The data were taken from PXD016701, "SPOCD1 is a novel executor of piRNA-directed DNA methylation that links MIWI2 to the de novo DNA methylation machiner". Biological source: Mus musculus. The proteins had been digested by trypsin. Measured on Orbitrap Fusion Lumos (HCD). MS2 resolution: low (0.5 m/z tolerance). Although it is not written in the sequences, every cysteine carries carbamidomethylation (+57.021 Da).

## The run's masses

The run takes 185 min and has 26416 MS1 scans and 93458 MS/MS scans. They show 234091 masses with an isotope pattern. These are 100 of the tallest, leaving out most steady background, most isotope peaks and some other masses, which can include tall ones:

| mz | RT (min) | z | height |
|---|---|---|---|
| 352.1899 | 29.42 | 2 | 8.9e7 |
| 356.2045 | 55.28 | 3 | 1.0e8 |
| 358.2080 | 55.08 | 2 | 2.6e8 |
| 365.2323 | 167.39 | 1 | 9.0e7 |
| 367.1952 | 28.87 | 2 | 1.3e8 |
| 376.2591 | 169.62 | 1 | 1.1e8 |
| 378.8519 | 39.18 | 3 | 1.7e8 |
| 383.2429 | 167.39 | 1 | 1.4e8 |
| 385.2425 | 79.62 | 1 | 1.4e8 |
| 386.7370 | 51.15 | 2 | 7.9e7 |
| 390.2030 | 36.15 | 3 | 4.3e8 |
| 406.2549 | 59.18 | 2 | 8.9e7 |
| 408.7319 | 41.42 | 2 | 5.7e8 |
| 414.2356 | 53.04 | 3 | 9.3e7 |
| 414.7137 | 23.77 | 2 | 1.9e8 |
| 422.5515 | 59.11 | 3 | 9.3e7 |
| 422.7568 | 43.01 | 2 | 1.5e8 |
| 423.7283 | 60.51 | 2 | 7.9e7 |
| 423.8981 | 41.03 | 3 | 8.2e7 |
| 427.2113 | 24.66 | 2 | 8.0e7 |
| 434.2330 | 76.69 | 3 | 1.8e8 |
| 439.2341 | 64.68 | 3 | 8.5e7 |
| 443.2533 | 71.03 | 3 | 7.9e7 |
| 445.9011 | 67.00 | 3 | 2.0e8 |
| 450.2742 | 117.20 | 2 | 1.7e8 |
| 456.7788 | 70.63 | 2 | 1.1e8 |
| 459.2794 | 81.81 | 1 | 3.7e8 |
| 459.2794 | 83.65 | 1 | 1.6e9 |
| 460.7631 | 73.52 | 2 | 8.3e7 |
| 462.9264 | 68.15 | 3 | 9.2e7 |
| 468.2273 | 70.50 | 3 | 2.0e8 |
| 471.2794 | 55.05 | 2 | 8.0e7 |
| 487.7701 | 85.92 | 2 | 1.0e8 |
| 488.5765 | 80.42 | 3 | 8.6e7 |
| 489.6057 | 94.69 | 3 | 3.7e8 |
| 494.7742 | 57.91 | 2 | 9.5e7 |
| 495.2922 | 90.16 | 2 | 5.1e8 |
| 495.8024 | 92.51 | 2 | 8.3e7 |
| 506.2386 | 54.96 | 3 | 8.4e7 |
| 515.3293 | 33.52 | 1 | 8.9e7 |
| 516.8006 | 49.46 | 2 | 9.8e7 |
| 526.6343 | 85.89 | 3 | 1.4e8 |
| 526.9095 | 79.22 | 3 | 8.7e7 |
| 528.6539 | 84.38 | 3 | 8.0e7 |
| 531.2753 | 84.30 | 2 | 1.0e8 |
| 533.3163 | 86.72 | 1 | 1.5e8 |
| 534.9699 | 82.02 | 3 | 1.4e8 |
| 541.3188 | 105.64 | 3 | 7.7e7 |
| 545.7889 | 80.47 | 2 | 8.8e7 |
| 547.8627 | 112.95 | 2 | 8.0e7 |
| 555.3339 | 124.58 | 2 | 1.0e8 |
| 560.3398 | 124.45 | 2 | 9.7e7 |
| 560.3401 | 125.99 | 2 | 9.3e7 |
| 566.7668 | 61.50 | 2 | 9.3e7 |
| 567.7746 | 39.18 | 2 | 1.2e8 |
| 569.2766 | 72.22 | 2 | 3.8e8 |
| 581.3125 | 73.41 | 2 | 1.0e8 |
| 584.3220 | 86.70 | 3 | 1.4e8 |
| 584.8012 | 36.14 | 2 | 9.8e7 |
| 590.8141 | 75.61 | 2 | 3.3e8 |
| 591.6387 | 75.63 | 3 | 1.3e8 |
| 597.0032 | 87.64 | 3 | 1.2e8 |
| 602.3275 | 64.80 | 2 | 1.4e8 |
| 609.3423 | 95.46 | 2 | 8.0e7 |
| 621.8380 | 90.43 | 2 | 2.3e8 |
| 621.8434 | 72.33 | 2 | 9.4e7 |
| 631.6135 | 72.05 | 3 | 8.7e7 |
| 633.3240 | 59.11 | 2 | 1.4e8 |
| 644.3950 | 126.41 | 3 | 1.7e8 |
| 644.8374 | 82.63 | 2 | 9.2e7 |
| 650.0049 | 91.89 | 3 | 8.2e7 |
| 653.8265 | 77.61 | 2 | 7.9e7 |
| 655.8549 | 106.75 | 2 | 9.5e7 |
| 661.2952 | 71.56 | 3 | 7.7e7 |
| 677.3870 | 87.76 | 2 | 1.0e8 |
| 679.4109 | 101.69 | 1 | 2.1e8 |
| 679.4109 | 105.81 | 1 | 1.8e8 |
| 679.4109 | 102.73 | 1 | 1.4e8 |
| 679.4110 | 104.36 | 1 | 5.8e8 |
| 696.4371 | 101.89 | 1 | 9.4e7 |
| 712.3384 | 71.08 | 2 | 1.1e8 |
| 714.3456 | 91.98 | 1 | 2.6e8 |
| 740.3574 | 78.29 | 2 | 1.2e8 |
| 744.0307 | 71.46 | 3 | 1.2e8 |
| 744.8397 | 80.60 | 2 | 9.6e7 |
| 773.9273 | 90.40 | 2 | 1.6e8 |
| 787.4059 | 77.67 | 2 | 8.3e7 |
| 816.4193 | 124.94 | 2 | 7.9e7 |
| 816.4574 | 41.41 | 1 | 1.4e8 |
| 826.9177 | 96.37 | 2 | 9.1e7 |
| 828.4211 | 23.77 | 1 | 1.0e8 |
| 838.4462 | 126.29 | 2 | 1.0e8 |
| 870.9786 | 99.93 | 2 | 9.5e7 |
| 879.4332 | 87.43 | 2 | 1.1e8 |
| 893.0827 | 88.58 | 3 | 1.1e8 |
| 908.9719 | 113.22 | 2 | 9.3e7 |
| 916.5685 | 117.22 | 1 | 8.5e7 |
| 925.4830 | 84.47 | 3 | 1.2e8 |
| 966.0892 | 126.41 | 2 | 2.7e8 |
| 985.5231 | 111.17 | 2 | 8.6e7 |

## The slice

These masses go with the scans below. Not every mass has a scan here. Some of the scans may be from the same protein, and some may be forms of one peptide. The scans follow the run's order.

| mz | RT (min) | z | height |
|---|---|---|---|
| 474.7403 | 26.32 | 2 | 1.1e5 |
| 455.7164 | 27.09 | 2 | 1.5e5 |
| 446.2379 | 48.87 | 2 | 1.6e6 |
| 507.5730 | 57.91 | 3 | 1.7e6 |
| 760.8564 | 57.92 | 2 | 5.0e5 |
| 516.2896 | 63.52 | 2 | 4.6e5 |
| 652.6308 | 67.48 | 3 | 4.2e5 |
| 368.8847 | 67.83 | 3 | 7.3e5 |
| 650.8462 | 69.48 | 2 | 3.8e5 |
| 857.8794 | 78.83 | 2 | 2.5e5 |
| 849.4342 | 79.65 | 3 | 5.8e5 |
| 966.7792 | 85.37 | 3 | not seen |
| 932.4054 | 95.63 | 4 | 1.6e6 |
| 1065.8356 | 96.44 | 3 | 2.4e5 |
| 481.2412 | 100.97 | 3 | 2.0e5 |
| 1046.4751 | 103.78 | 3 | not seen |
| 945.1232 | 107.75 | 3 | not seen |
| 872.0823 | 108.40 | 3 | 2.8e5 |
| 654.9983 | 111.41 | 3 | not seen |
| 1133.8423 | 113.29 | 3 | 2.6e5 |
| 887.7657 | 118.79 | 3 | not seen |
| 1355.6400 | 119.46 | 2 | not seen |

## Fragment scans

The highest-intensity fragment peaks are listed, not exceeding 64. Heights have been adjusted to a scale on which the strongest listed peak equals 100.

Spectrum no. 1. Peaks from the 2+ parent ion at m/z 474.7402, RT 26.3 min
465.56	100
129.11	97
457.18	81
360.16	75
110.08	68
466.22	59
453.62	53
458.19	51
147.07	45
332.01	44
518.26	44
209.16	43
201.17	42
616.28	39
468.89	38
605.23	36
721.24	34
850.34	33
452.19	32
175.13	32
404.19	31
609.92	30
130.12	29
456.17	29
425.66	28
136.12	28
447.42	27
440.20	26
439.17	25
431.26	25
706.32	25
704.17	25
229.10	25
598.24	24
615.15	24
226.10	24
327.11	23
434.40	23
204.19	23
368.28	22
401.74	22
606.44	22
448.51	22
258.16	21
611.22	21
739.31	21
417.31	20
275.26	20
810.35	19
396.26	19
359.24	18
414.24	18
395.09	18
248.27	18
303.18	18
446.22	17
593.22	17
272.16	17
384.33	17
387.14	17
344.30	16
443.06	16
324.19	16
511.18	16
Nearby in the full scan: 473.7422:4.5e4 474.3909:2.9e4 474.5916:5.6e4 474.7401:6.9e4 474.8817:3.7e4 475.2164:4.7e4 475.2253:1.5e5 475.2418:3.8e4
Fragment assignments:
mz,ion
129.11,y1-H2O
147.07,y1
226.10,b2-NH3
258.16,y2-NH3
275.26,y2
303.18,y6 2+
327.11,b3-NH3
332.01,y3
344.30,b3
414.24,y4-NH3 or b4-NH3
431.26,y4 or b4
465.56,p-H2O 2+
518.26,y5
605.23,y6
706.32,y7
Assignment: QNTSSVGQK
Reliability: 99%
Protein: Nesprin-2 (Syne2, Q6ZWQ0)

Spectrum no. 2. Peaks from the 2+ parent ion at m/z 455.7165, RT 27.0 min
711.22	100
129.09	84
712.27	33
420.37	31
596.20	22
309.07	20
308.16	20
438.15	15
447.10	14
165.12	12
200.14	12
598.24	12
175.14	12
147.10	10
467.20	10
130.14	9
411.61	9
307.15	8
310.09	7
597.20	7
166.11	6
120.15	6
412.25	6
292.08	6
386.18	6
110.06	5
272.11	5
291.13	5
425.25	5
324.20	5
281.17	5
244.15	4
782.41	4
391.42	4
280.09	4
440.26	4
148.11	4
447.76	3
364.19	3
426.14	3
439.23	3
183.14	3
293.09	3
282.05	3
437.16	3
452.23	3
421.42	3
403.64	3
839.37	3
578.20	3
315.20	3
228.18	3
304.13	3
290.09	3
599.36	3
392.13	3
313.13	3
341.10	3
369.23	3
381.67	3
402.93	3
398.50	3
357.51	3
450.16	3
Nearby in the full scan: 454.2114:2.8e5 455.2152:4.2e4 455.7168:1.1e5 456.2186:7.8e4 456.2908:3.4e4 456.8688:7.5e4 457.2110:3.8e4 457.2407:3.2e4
Fragment assignments:
mz,ion
175.14,y1
183.14,b2-NH3
200.14,b2
304.13,y2
315.20,b3
420.37,y6 2+
450.16,y3-NH3
467.20,y3
578.20,y4-H2O
596.20,y4
597.20,y4 iso1
711.22,y5
712.27,y5 iso1
839.37,y6
Assignment: AKDEYER
Reliability: 99%
Protein: mRNA-decapping enzyme 1A (Dcp1a, Q91YD3)

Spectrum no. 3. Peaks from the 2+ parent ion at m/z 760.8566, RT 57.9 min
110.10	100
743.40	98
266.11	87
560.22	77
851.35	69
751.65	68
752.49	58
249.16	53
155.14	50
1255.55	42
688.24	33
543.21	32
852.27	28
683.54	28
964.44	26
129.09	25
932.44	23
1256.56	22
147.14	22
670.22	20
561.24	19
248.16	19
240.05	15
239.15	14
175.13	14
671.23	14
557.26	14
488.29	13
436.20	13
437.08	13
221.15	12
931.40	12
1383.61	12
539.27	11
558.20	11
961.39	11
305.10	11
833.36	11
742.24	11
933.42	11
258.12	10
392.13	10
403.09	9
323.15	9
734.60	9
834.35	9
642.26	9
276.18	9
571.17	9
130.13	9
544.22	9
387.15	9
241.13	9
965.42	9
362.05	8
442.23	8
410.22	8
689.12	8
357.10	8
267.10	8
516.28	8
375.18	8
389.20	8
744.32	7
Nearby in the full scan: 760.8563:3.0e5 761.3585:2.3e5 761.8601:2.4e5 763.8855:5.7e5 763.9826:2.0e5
Fragment assignments:
mz,ion
175.13,y1
248.16,b2-H2O
249.16,b2-NH3
266.11,b2
305.10,b3-H2O
323.15,b3
392.13,b4-H2O
410.22,b4
539.27,b5-H2O
543.21,y4-NH3
544.22,y4-NH3 iso1
557.26,b5
560.22,y4
561.24,y4 iso1
642.26,a6
670.22,b6 or y5-H2O
688.24,y5
689.12,y5 iso1
751.65,p-H2O 2+
833.36,b7
851.35,y6
852.27,y6 iso1
961.39,b8
964.44,y7
965.42,y7 iso1
1255.55,y10
1256.56,y10 iso1
1383.61,y11
Assignment: HQGSFIYQPCQR
Reliability: 99%
Protein: Tumor protein p53-inducible nuclear protein 2 (Tp53inp2, Q8CFU8)

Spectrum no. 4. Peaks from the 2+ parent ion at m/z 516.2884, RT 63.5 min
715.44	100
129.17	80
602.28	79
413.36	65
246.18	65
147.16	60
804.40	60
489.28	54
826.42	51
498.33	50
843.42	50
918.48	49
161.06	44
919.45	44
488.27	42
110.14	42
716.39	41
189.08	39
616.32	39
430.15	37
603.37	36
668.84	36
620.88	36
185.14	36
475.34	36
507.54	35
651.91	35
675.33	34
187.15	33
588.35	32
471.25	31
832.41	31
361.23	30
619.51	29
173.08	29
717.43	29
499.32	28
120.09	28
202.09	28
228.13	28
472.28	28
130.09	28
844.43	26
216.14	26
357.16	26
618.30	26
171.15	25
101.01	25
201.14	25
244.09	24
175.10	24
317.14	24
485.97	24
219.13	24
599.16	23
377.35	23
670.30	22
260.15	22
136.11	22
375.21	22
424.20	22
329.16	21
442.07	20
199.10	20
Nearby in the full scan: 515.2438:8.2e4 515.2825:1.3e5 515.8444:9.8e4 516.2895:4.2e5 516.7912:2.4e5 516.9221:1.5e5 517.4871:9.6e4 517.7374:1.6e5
Fragment assignments:
mz,ion
147.16,y1
161.06,a2
171.15,b2-H2O
189.08,b2
228.13,y2-H2O
246.18,y2
317.14,b3
361.23,y3
430.15,b4
489.28,y4
507.54,p-H2O 2+
602.28,y5
603.37,y5 iso1
715.44,y6
716.39,y6 iso1
843.42,y7
844.43,y7 iso1
Assignment: TSQLLQDVK
Reliability: 99%
Protein: Nesprin-2 (Syne2, Q6ZWQ0)

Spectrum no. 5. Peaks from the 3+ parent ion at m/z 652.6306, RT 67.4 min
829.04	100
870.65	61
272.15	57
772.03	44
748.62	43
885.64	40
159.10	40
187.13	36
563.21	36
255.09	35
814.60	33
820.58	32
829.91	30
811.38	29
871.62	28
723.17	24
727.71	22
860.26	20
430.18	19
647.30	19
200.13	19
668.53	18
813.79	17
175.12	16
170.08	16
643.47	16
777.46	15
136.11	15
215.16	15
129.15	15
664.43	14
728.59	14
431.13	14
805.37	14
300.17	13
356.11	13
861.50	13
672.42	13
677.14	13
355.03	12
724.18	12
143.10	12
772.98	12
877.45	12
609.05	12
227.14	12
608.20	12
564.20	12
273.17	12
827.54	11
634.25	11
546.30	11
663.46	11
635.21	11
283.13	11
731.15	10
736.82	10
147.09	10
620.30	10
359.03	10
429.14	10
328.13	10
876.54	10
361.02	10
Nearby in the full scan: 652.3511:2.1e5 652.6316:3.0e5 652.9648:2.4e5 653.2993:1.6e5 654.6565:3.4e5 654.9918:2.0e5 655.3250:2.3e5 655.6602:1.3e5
Fragment assignments:
mz,ion
159.10,imm. W
175.12,y1
272.15,a2
300.17,b2
563.21,y4
564.20,y4 iso1
608.20,y9 2+ or b10-H2O 2+
672.42,y10 2+
723.17,y5
724.18,y5 iso1
736.82,y11 2+ or b12-H2O 2+
772.03,y12 2+
811.38,b13 2+
829.04,y13 2+
860.26,y6
885.64,y14 2+
Assignment: WLNAQQVQQHCPMCR
Reliability: 99%
Protein: Anaphase-promoting complex subunit 11 (Anapc11, Q9CPX9)

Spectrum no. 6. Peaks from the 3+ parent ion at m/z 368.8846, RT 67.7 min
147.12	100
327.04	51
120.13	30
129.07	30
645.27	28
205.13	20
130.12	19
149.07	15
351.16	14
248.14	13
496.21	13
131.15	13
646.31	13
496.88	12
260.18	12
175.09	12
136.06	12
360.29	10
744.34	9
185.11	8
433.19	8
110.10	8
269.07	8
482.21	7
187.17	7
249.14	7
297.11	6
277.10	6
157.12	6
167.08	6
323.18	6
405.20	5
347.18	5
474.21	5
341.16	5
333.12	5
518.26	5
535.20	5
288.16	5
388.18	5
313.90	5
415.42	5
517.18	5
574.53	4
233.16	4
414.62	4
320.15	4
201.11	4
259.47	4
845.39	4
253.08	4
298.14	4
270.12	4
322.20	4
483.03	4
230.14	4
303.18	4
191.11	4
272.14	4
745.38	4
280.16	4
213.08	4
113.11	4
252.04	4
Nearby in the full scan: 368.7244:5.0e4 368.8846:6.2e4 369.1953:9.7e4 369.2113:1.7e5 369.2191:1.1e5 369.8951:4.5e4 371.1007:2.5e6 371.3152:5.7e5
Fragment assignments:
mz,ion
129.07,y1-H2O
147.12,y1
260.18,y2 or b2
347.18,b3
351.16,y6 2+
517.18,b5
Assignment: MKSGLEKAIK
Reliability: 95%
Protein: Activating signal cointegrator 1 (Trip4, Q9QXN3)

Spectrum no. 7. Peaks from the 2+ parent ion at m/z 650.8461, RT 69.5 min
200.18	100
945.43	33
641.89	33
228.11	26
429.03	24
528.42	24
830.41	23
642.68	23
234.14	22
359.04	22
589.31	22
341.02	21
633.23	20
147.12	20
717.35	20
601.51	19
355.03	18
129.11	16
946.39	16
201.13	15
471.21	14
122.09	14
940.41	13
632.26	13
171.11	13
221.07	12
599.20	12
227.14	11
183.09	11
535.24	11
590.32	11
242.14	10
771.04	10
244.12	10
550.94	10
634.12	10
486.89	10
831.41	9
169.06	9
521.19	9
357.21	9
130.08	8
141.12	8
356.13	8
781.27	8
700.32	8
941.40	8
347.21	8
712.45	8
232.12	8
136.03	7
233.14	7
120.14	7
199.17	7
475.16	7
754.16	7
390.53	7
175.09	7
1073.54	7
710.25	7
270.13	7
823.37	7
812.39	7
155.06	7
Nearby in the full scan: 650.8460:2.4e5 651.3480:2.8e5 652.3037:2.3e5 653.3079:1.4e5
Fragment assignments:
mz,ion
129.11,y1-H2O
147.12,y1
200.18,a2
228.11,b2
234.14,y2
347.21,y3
356.13,b3
471.21,b4
475.16,y4
589.31,y5
590.32,y5 iso1
641.89,p-H2O 2+
700.32,y6-NH3
712.45,b6
717.35,y6
812.39,y7-H2O
830.41,y7
831.41,y7 iso1
945.43,y8
946.39,y8 iso1
1073.54,y9
Assignment: NIQDLQNQISK
Reliability: 99%
Protein: Nesprin-2 (Syne2, Q6ZWQ0)

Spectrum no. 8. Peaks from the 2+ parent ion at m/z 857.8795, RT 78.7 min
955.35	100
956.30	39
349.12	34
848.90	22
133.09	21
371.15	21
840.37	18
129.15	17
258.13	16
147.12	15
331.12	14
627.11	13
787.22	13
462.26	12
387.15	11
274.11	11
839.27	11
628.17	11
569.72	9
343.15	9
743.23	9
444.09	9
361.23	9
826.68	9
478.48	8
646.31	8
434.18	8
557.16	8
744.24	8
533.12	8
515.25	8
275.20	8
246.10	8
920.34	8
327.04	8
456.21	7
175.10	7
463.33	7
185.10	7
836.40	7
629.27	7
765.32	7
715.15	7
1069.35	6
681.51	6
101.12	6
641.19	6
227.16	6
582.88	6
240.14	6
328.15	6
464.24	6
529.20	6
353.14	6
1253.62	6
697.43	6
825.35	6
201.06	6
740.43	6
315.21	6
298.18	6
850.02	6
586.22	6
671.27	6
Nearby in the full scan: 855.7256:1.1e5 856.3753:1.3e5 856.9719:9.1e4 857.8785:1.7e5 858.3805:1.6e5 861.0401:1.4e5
Fragment assignments:
mz,ion
175.10,y1
331.12,y3-H2O or b3-H2O
349.12,y3 or b3
434.18,a4
444.09,b4-H2O
462.26,b4
478.48,y8 2+
557.16,b5-H2O
627.11,y5 or y11 2+
646.31,b6
743.23,b7-NH3
787.22,y6
839.27,b8-H2O
840.37,b8-NH3
848.90,p-H2O 2+
955.35,y8
956.30,y8 iso1
1069.35,y9
1253.62,y11
Assignment: TSCLLANPACYDSSR
Reliability: 99%
Protein: Nesprin-2 (Syne2, Q6ZWQ0)

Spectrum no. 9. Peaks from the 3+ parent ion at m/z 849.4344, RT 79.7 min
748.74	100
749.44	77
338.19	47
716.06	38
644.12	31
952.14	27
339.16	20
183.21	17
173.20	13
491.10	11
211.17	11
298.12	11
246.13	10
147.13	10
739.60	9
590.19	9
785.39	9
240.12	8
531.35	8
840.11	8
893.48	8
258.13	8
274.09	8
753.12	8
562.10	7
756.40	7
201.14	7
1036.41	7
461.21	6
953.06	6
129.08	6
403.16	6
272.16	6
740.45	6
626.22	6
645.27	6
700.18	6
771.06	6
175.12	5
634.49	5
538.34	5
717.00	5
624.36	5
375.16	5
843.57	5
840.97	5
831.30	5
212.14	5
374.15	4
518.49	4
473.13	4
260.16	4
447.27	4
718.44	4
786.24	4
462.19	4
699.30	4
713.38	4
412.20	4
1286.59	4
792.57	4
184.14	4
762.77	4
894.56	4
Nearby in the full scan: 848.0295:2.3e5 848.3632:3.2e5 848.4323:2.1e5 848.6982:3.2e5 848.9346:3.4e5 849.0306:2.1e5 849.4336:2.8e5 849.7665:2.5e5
Fragment assignments:
mz,ion
175.12,y1
246.13,a2
272.16,y2
274.09,b2
375.16,a3
403.16,b3
447.27,y8 2+
531.35,b4
626.22,b5-H2O
644.12,b5
645.27,b5 iso1
699.30,y6
716.06,y13 2+
756.40,y7
762.77,b13 2+
843.57,p-H2O 3+
893.48,y8
894.56,y8 iso1
952.14,y17 2+
Assignment: CIEKIPCSQPPTIEHGSINLPR
Reliability: 99%
Protein: Complement factor H (Cfh, P06909)

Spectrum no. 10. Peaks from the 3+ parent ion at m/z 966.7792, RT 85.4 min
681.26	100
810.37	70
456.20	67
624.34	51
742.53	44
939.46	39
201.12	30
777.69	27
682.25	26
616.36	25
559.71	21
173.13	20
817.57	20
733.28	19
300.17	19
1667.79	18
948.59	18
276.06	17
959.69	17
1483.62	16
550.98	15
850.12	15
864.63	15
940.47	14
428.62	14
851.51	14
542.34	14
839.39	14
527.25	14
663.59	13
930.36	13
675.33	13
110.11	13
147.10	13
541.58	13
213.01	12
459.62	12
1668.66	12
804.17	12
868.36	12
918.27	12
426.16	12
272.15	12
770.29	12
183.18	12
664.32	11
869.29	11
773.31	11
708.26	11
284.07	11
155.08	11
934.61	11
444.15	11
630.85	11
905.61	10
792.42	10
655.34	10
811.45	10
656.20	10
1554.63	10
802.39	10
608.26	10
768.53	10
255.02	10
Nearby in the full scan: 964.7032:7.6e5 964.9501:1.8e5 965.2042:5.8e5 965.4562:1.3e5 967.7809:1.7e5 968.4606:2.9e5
Fragment assignments:
mz,ion
110.11,imm. H
173.13,a2
183.18,b2-H2O
201.12,b2
272.15,y2
284.07,b3-H2O
444.15,b4-H2O
456.20,y4
527.25,y5
559.71,b10 2+
616.36,b11 2+
624.34,y6
664.32,b6 or y7-NH3
681.26,y7
682.25,y7 iso1
708.26,b13 2+
733.28,b7-H2O or y15-H2O 2+
742.53,y15 2+
777.69,y16 2+
792.42,y8-H2O
810.37,y8
811.45,y8 iso1
930.36,b18 2+
939.46,y9
940.47,y9 iso1
959.69,y19 2+
1483.62,y15
1554.63,y16
1667.79,y17
1668.66,y17 iso1
Assignment: ISTCDSSMVHIIAPDSGSTEEGPAPSPR
Reliability: 99%
Protein: Nesprin-2 (Syne2, Q6ZWQ0)

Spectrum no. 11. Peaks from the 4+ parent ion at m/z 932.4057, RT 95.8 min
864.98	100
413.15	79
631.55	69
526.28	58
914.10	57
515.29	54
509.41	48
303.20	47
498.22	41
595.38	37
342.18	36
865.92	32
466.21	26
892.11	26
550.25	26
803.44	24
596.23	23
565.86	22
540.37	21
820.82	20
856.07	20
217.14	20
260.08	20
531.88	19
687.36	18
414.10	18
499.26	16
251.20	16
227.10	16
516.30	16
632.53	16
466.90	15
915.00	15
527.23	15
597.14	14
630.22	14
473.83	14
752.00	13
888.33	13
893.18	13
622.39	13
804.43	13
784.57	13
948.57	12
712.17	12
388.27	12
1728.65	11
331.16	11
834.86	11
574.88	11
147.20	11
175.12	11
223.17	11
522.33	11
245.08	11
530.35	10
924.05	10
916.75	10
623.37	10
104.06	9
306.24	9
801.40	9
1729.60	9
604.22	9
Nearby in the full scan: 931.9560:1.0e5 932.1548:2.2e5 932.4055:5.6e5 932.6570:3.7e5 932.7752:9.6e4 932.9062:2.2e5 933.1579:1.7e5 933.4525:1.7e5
Fragment assignments: none
Assignment: unknown

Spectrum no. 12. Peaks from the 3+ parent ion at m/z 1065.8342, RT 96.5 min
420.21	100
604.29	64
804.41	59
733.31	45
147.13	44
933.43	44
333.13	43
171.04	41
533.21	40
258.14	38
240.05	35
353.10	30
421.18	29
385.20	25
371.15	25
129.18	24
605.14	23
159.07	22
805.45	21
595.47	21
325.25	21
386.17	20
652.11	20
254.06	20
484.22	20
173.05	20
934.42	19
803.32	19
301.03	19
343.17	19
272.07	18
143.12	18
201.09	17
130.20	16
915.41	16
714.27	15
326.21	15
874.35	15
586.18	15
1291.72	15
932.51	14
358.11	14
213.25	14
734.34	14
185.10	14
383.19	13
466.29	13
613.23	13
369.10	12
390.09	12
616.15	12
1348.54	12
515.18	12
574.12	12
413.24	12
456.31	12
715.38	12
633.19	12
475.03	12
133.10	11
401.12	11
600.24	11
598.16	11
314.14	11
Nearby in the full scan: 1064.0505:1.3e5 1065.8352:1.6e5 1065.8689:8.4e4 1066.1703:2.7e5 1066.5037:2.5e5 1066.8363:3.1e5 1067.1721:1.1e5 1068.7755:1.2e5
Fragment assignments:
mz,ion
143.12,a2
147.13,y1
159.07,imm. W
171.04,b2
240.05,b3-H2O
258.14,b3
333.13,y2
343.17,a4
353.10,b4-H2O
371.15,b4
420.21,y3
421.18,y3 iso1
456.31,a5
466.29,b5-H2O
484.22,b5
533.21,y4
595.47,y10 2+
604.29,y5
605.14,y5 iso1
613.23,b6
714.27,b7
733.31,y6
734.34,y6 iso1
804.41,y7
805.45,y7 iso1
874.35,b8 or b16 2+
915.41,y8-H2O
933.43,y8
934.42,y8 iso1
Assignment: VASLLETCKDQGLGDCGTTQQEAEALSWK
Reliability: 99%
Protein: Nesprin-2 (Syne2, Q6ZWQ0)

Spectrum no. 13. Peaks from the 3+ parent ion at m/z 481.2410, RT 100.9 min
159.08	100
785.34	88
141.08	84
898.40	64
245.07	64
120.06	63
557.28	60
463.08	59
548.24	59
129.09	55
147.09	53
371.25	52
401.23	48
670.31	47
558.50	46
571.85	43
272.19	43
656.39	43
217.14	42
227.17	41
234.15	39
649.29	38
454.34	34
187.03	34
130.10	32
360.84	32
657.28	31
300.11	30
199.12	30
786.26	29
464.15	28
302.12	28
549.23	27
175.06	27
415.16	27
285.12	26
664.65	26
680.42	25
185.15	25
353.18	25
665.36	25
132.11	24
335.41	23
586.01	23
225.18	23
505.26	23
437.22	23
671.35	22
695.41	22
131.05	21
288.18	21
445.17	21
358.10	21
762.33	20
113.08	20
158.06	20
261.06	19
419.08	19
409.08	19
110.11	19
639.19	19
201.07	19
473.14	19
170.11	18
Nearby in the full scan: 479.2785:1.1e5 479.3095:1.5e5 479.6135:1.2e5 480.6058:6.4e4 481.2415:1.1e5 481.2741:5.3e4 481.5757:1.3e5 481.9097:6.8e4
Fragment assignments:
mz,ion
110.11,imm. H
129.09,y1-H2O
147.09,y1
159.08,imm. W
234.15,y2
272.19,a2
300.11,b2
353.18,y3-H2O
371.25,y3
415.16,b3
505.26,y8-H2O 2+
557.28,y4
571.85,y9 2+
664.65,y10 2+
670.31,y5
671.35,y5 iso1
785.34,y6
786.26,y6 iso1
898.40,y7
Assignment: IWDELDLWHSK
Reliability: 99%
Protein: Nesprin-2 (Syne2, Q6ZWQ0)

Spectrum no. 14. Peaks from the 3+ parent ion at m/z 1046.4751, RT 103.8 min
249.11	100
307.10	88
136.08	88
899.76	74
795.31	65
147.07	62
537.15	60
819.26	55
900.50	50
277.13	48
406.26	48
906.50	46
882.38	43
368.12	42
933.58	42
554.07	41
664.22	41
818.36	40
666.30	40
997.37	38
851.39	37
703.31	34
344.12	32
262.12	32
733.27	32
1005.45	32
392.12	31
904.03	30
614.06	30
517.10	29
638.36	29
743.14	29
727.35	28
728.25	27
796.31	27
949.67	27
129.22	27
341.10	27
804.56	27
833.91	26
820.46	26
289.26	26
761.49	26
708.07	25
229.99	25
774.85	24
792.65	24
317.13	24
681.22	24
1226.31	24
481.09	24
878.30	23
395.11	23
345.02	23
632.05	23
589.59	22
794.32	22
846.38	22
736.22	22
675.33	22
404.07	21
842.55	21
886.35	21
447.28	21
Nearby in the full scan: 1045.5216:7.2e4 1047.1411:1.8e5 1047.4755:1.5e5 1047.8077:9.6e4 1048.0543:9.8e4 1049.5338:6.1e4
Fragment assignments:
mz,ion
136.08,imm. Y
147.07,y1
249.11,a2
277.13,b2
307.10,y2
392.12,b3
406.26,y3
537.15,y4
666.30,y5
761.49,b13 2+
795.31,y6
796.31,y6 iso1
818.36,b14 2+
819.26,b7
820.46,b7 iso1
882.38,y7
899.76,b15 2+
906.50,b8
997.37,y8
1005.45,b9
Assignment: YLDGEKLSVLCQDNYLTQDSEEMVCK
Reliability: 99%
Protein: Complement factor H (Cfh, P06909)

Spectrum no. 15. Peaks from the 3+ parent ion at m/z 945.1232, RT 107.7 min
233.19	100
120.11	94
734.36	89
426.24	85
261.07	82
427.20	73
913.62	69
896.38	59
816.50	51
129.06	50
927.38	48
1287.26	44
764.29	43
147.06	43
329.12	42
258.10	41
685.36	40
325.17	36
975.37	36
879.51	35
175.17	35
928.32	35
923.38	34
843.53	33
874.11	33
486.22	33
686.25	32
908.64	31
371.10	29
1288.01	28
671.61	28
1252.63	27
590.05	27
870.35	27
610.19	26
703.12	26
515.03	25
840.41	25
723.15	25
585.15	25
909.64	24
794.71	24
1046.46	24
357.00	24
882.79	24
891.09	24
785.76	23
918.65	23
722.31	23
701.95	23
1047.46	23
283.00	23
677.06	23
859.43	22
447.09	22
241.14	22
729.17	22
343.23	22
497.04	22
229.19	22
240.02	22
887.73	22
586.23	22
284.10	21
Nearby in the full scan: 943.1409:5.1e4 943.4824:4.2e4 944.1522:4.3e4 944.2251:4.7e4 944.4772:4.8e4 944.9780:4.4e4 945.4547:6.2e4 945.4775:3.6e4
Fragment assignments:
mz,ion
120.11,imm. F
175.17,y1
233.19,a2
261.07,b2
447.09,b4
677.06,y5
764.29,y6
794.71,y12 2+
816.50,b15 2+
859.43,b8-NH3
870.35,y14-H2O 2+
874.11,b16 2+
879.51,y14 2+
896.38,y23 3+
923.38,y15 2+
927.38,y7
928.32,y7 iso1
1287.26,y22 2+
Assignment: FLADTSQLLSAVKEQDCYSLCQTR
Reliability: 99%
Protein: Nesprin-2 (Syne2, Q6ZWQ0)

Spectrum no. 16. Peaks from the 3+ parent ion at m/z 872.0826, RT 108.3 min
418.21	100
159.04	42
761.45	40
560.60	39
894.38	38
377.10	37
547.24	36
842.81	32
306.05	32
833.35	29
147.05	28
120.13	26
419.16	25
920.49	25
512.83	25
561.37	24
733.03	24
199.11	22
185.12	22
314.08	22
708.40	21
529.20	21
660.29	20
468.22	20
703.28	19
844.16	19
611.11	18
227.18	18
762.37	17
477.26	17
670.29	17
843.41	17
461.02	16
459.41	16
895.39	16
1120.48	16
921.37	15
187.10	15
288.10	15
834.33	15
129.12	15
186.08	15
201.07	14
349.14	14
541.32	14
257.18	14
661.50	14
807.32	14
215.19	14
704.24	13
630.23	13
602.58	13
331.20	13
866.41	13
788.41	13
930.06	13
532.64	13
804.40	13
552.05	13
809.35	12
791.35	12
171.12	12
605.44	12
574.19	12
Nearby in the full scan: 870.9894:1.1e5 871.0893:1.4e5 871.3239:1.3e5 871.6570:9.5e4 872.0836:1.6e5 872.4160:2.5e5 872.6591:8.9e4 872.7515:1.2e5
Fragment assignments:
mz,ion
120.13,imm. F
147.05,y1
159.04,b2
288.10,b3-H2O
306.05,b3
349.14,a4
377.10,b4
418.21,y4
419.16,y4 iso1
529.20,y5-H2O
547.24,y5
560.60,y10 2+
605.44,b13 2+
660.29,y6
703.28,y13 2+
708.40,b7
807.32,y7
894.38,y8
895.39,y8 iso1
1120.48,y10
Assignment: GTM(+15.99)APSFSSAAGQLATPESFIEPSSK
Reliability: 99%
Protein: mRNA-decapping enzyme 1A (Dcp1a, Q91YD3)

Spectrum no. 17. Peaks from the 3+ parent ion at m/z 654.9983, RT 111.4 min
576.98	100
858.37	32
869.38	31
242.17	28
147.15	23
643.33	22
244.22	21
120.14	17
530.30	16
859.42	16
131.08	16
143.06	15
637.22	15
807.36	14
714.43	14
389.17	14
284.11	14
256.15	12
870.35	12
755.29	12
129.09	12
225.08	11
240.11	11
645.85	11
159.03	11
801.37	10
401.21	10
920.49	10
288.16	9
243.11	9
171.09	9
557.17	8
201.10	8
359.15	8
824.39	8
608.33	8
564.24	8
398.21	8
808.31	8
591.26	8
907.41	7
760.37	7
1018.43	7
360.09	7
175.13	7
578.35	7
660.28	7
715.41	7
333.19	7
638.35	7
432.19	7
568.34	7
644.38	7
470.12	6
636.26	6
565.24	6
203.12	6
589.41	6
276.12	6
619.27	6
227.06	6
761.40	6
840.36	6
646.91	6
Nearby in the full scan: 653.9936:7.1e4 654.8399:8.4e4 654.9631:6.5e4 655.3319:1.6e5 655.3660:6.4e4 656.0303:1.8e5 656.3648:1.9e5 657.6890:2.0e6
Fragment assignments:
mz,ion
131.08,a2
159.03,b2
175.13,y1
201.10,y3 2+
240.11,b3-H2O
288.16,y2
359.15,b4
401.21,y3
470.12,b5-H2O
530.30,y4
557.17,b6-H2O
643.33,y5
644.38,y5 iso1
660.28,a7
714.43,y6
715.41,y6 iso1
801.37,y7
840.36,y8-H2O
858.37,y8
859.42,y8 iso1
1018.43,y9
Assignment: ASVTESLEQCGSALELLR
Reliability: 99%
Protein: Nesprin-2 (Syne2, Q6ZWQ0)

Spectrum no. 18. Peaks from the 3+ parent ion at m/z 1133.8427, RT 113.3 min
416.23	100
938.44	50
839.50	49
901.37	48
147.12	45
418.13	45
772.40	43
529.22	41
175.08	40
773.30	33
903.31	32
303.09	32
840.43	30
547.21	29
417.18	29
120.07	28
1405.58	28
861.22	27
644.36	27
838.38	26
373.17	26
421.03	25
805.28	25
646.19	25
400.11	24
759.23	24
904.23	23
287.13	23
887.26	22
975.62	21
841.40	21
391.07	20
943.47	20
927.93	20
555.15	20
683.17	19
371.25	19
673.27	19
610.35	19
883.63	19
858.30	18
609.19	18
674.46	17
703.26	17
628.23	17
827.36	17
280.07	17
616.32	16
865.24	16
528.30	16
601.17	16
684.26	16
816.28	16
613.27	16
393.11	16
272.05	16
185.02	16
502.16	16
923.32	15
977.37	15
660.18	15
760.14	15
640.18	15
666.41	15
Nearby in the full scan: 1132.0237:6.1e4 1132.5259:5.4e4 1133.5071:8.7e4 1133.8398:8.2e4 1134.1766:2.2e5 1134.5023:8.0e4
Fragment assignments:
mz,ion
120.07,imm. F
175.08,y1
185.02,a2
303.09,y2
373.17,b3
416.23,y3
417.18,y3 iso1
502.16,b4
529.22,y4
613.27,b5-NH3
644.36,y5
703.26,y11 2+
759.23,b6
760.14,b6 iso1
772.40,y6
816.28,b7
901.37,y7
903.31,b8
904.23,b8 iso1
1405.58,y11
Assignment: IVCEQEGSGPCLFCGSLVCTNEEQDILQR as its M+1 isotope
Reliability: 90%
Protein: Activating signal cointegrator 1 (Trip4, Q9QXN3)

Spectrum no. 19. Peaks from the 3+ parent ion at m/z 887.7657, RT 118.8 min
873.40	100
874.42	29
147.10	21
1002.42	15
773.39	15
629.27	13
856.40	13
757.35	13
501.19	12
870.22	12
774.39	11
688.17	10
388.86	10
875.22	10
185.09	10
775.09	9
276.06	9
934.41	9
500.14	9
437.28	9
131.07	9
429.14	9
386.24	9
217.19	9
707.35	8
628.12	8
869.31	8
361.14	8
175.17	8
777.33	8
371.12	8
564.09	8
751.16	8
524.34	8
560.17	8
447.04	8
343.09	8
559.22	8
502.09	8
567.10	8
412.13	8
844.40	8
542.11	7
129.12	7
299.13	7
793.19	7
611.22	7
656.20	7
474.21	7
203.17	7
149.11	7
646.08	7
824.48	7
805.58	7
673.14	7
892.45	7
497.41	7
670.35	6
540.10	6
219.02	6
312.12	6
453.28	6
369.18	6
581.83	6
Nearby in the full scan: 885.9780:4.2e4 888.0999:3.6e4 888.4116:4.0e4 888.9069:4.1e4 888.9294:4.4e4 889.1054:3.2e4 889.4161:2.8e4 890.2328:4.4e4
Fragment assignments:
mz,ion
175.17,y1
369.18,y3-H2O
388.86,y6 2+
429.14,b4-H2O
437.28,y7 2+
447.04,b4
501.19,y4
542.11,b5-H2O
560.17,b5
611.22,y5-H2O
629.27,y5
688.17,b6
707.35,y12 2+
856.40,y7-NH3
873.40,y7
874.42,y7 iso1
934.41,b8 or b17-H2O 2+
1002.42,y8
Assignment: TEDTLQMDVQSPSNLEPFQNVLR
Reliability: 99%
Protein: Nesprin-2 (Syne2, Q6ZWQ0)

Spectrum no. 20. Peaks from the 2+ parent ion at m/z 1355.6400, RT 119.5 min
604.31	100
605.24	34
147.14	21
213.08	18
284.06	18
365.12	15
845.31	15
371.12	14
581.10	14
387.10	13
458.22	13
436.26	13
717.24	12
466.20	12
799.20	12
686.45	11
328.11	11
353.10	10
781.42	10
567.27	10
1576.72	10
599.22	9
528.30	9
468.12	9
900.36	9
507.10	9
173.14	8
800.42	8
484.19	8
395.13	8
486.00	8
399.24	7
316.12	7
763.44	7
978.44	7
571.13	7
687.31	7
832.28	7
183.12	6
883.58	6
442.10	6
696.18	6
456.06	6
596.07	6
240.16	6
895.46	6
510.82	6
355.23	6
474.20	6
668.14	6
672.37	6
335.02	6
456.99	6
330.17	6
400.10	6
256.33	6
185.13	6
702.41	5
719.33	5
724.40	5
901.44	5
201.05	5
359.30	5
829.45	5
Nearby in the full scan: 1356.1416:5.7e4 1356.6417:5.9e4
Fragment assignments:
mz,ion
147.14,y1
173.14,a2
183.12,b2-H2O
316.12,b3
365.12,y3
395.13,b4-H2O
436.26,y4
507.10,y5
528.30,b5
571.13,a6
581.10,b6-H2O
599.22,b6
604.31,y6
605.24,y6 iso1
668.14,b7-H2O
686.45,b7
687.31,b7 iso1
717.24,y7
781.42,b8-H2O
799.20,b8
845.31,y8
900.36,b9
901.44,b9 iso1
1576.72,y15
Assignment: SLDPDASLTSFDEVDSGEQLPAAFAK
Reliability: 99%
Protein: Nesprin-2 (Syne2, Q6ZWQ0)

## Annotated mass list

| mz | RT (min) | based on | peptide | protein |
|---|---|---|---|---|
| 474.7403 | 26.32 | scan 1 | QNTSSVGQK | Syne2 |
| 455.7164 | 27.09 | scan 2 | AKDEYER | Dcp1a |
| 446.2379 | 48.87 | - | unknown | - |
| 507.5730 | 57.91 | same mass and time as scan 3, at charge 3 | HQGSFIYQPCQR | Tp53inp2 |
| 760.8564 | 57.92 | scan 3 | HQGSFIYQPCQR | Tp53inp2 |
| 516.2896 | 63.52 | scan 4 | TSQLLQDVK | Syne2 |
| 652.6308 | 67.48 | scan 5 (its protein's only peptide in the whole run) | WLNAQQVQQHCPMCR | Anapc11 (rests on one peptide) |
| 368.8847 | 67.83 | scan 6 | MKSGLEKAIK | Trip4 |
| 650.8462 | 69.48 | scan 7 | NIQDLQNQISK | Syne2 |
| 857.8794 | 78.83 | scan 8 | TSCLLANPACYDSSR | Syne2 |
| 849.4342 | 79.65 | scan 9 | CIEKIPCSQPPTIEHGSINLPR | Cfh |
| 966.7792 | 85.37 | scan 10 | ISTCDSSMVHIIAPDSGSTEEGPAPSPR | Syne2 |
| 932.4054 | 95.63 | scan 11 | unknown | - |
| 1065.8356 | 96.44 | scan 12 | VASLLETCKDQGLGDCGTTQQEAEALSWK | Syne2 |
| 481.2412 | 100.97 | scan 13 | IWDELDLWHSK | Syne2 |
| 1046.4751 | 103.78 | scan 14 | YLDGEKLSVLCQDNYLTQDSEEMVCK | Cfh |
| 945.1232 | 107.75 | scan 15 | FLADTSQLLSAVKEQDCYSLCQTR | Syne2 |
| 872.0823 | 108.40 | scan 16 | GTM(+15.99)APSFSSAAGQLATPESFIEPSSK | Dcp1a |
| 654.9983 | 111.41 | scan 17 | ASVTESLEQCGSALELLR | Syne2 |
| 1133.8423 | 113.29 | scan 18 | IVCEQEGSGPCLFCGSLVCTNEEQDILQR as its M+1 isotope | Trip4 |
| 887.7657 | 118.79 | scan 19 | TEDTLQMDVQSPSNLEPFQNVLR | Syne2 |
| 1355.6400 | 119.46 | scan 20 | SLDPDASLTSFDEVDSGEQLPAAFAK | Syne2 |

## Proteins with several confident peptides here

- Scans 1, 4, 7, 8, 10, 12, 13, 15, 17, 19 and 20: 11 peptides of Nesprin-2 (Syne2, Q6ZWQ0). These scans cover residues 783-805, 1432-1442, 1511-1528, 2308-2316, 3713-3723, 3794-3808, 3960-3968, 4159-4186, 4279-4307, 5702-5725 and 6755-6780 of its 6874 residues.
- Scans 2 and 16: 2 peptides of mRNA-decapping enzyme 1A (Dcp1a, Q91YD3). These scans cover residues 184-190 and 434-459 of its 602 residues.
- Scans 6 and 18: 2 peptides of Activating signal cointegrator 1 (Trip4, Q9QXN3). These scans cover residues 190-218 and 255-264 of its 581 residues.
- Scans 9 and 14: 2 peptides of Complement factor H (Cfh, P06909). These scans cover residues 826-851 and 861-882 of its 1234 residues.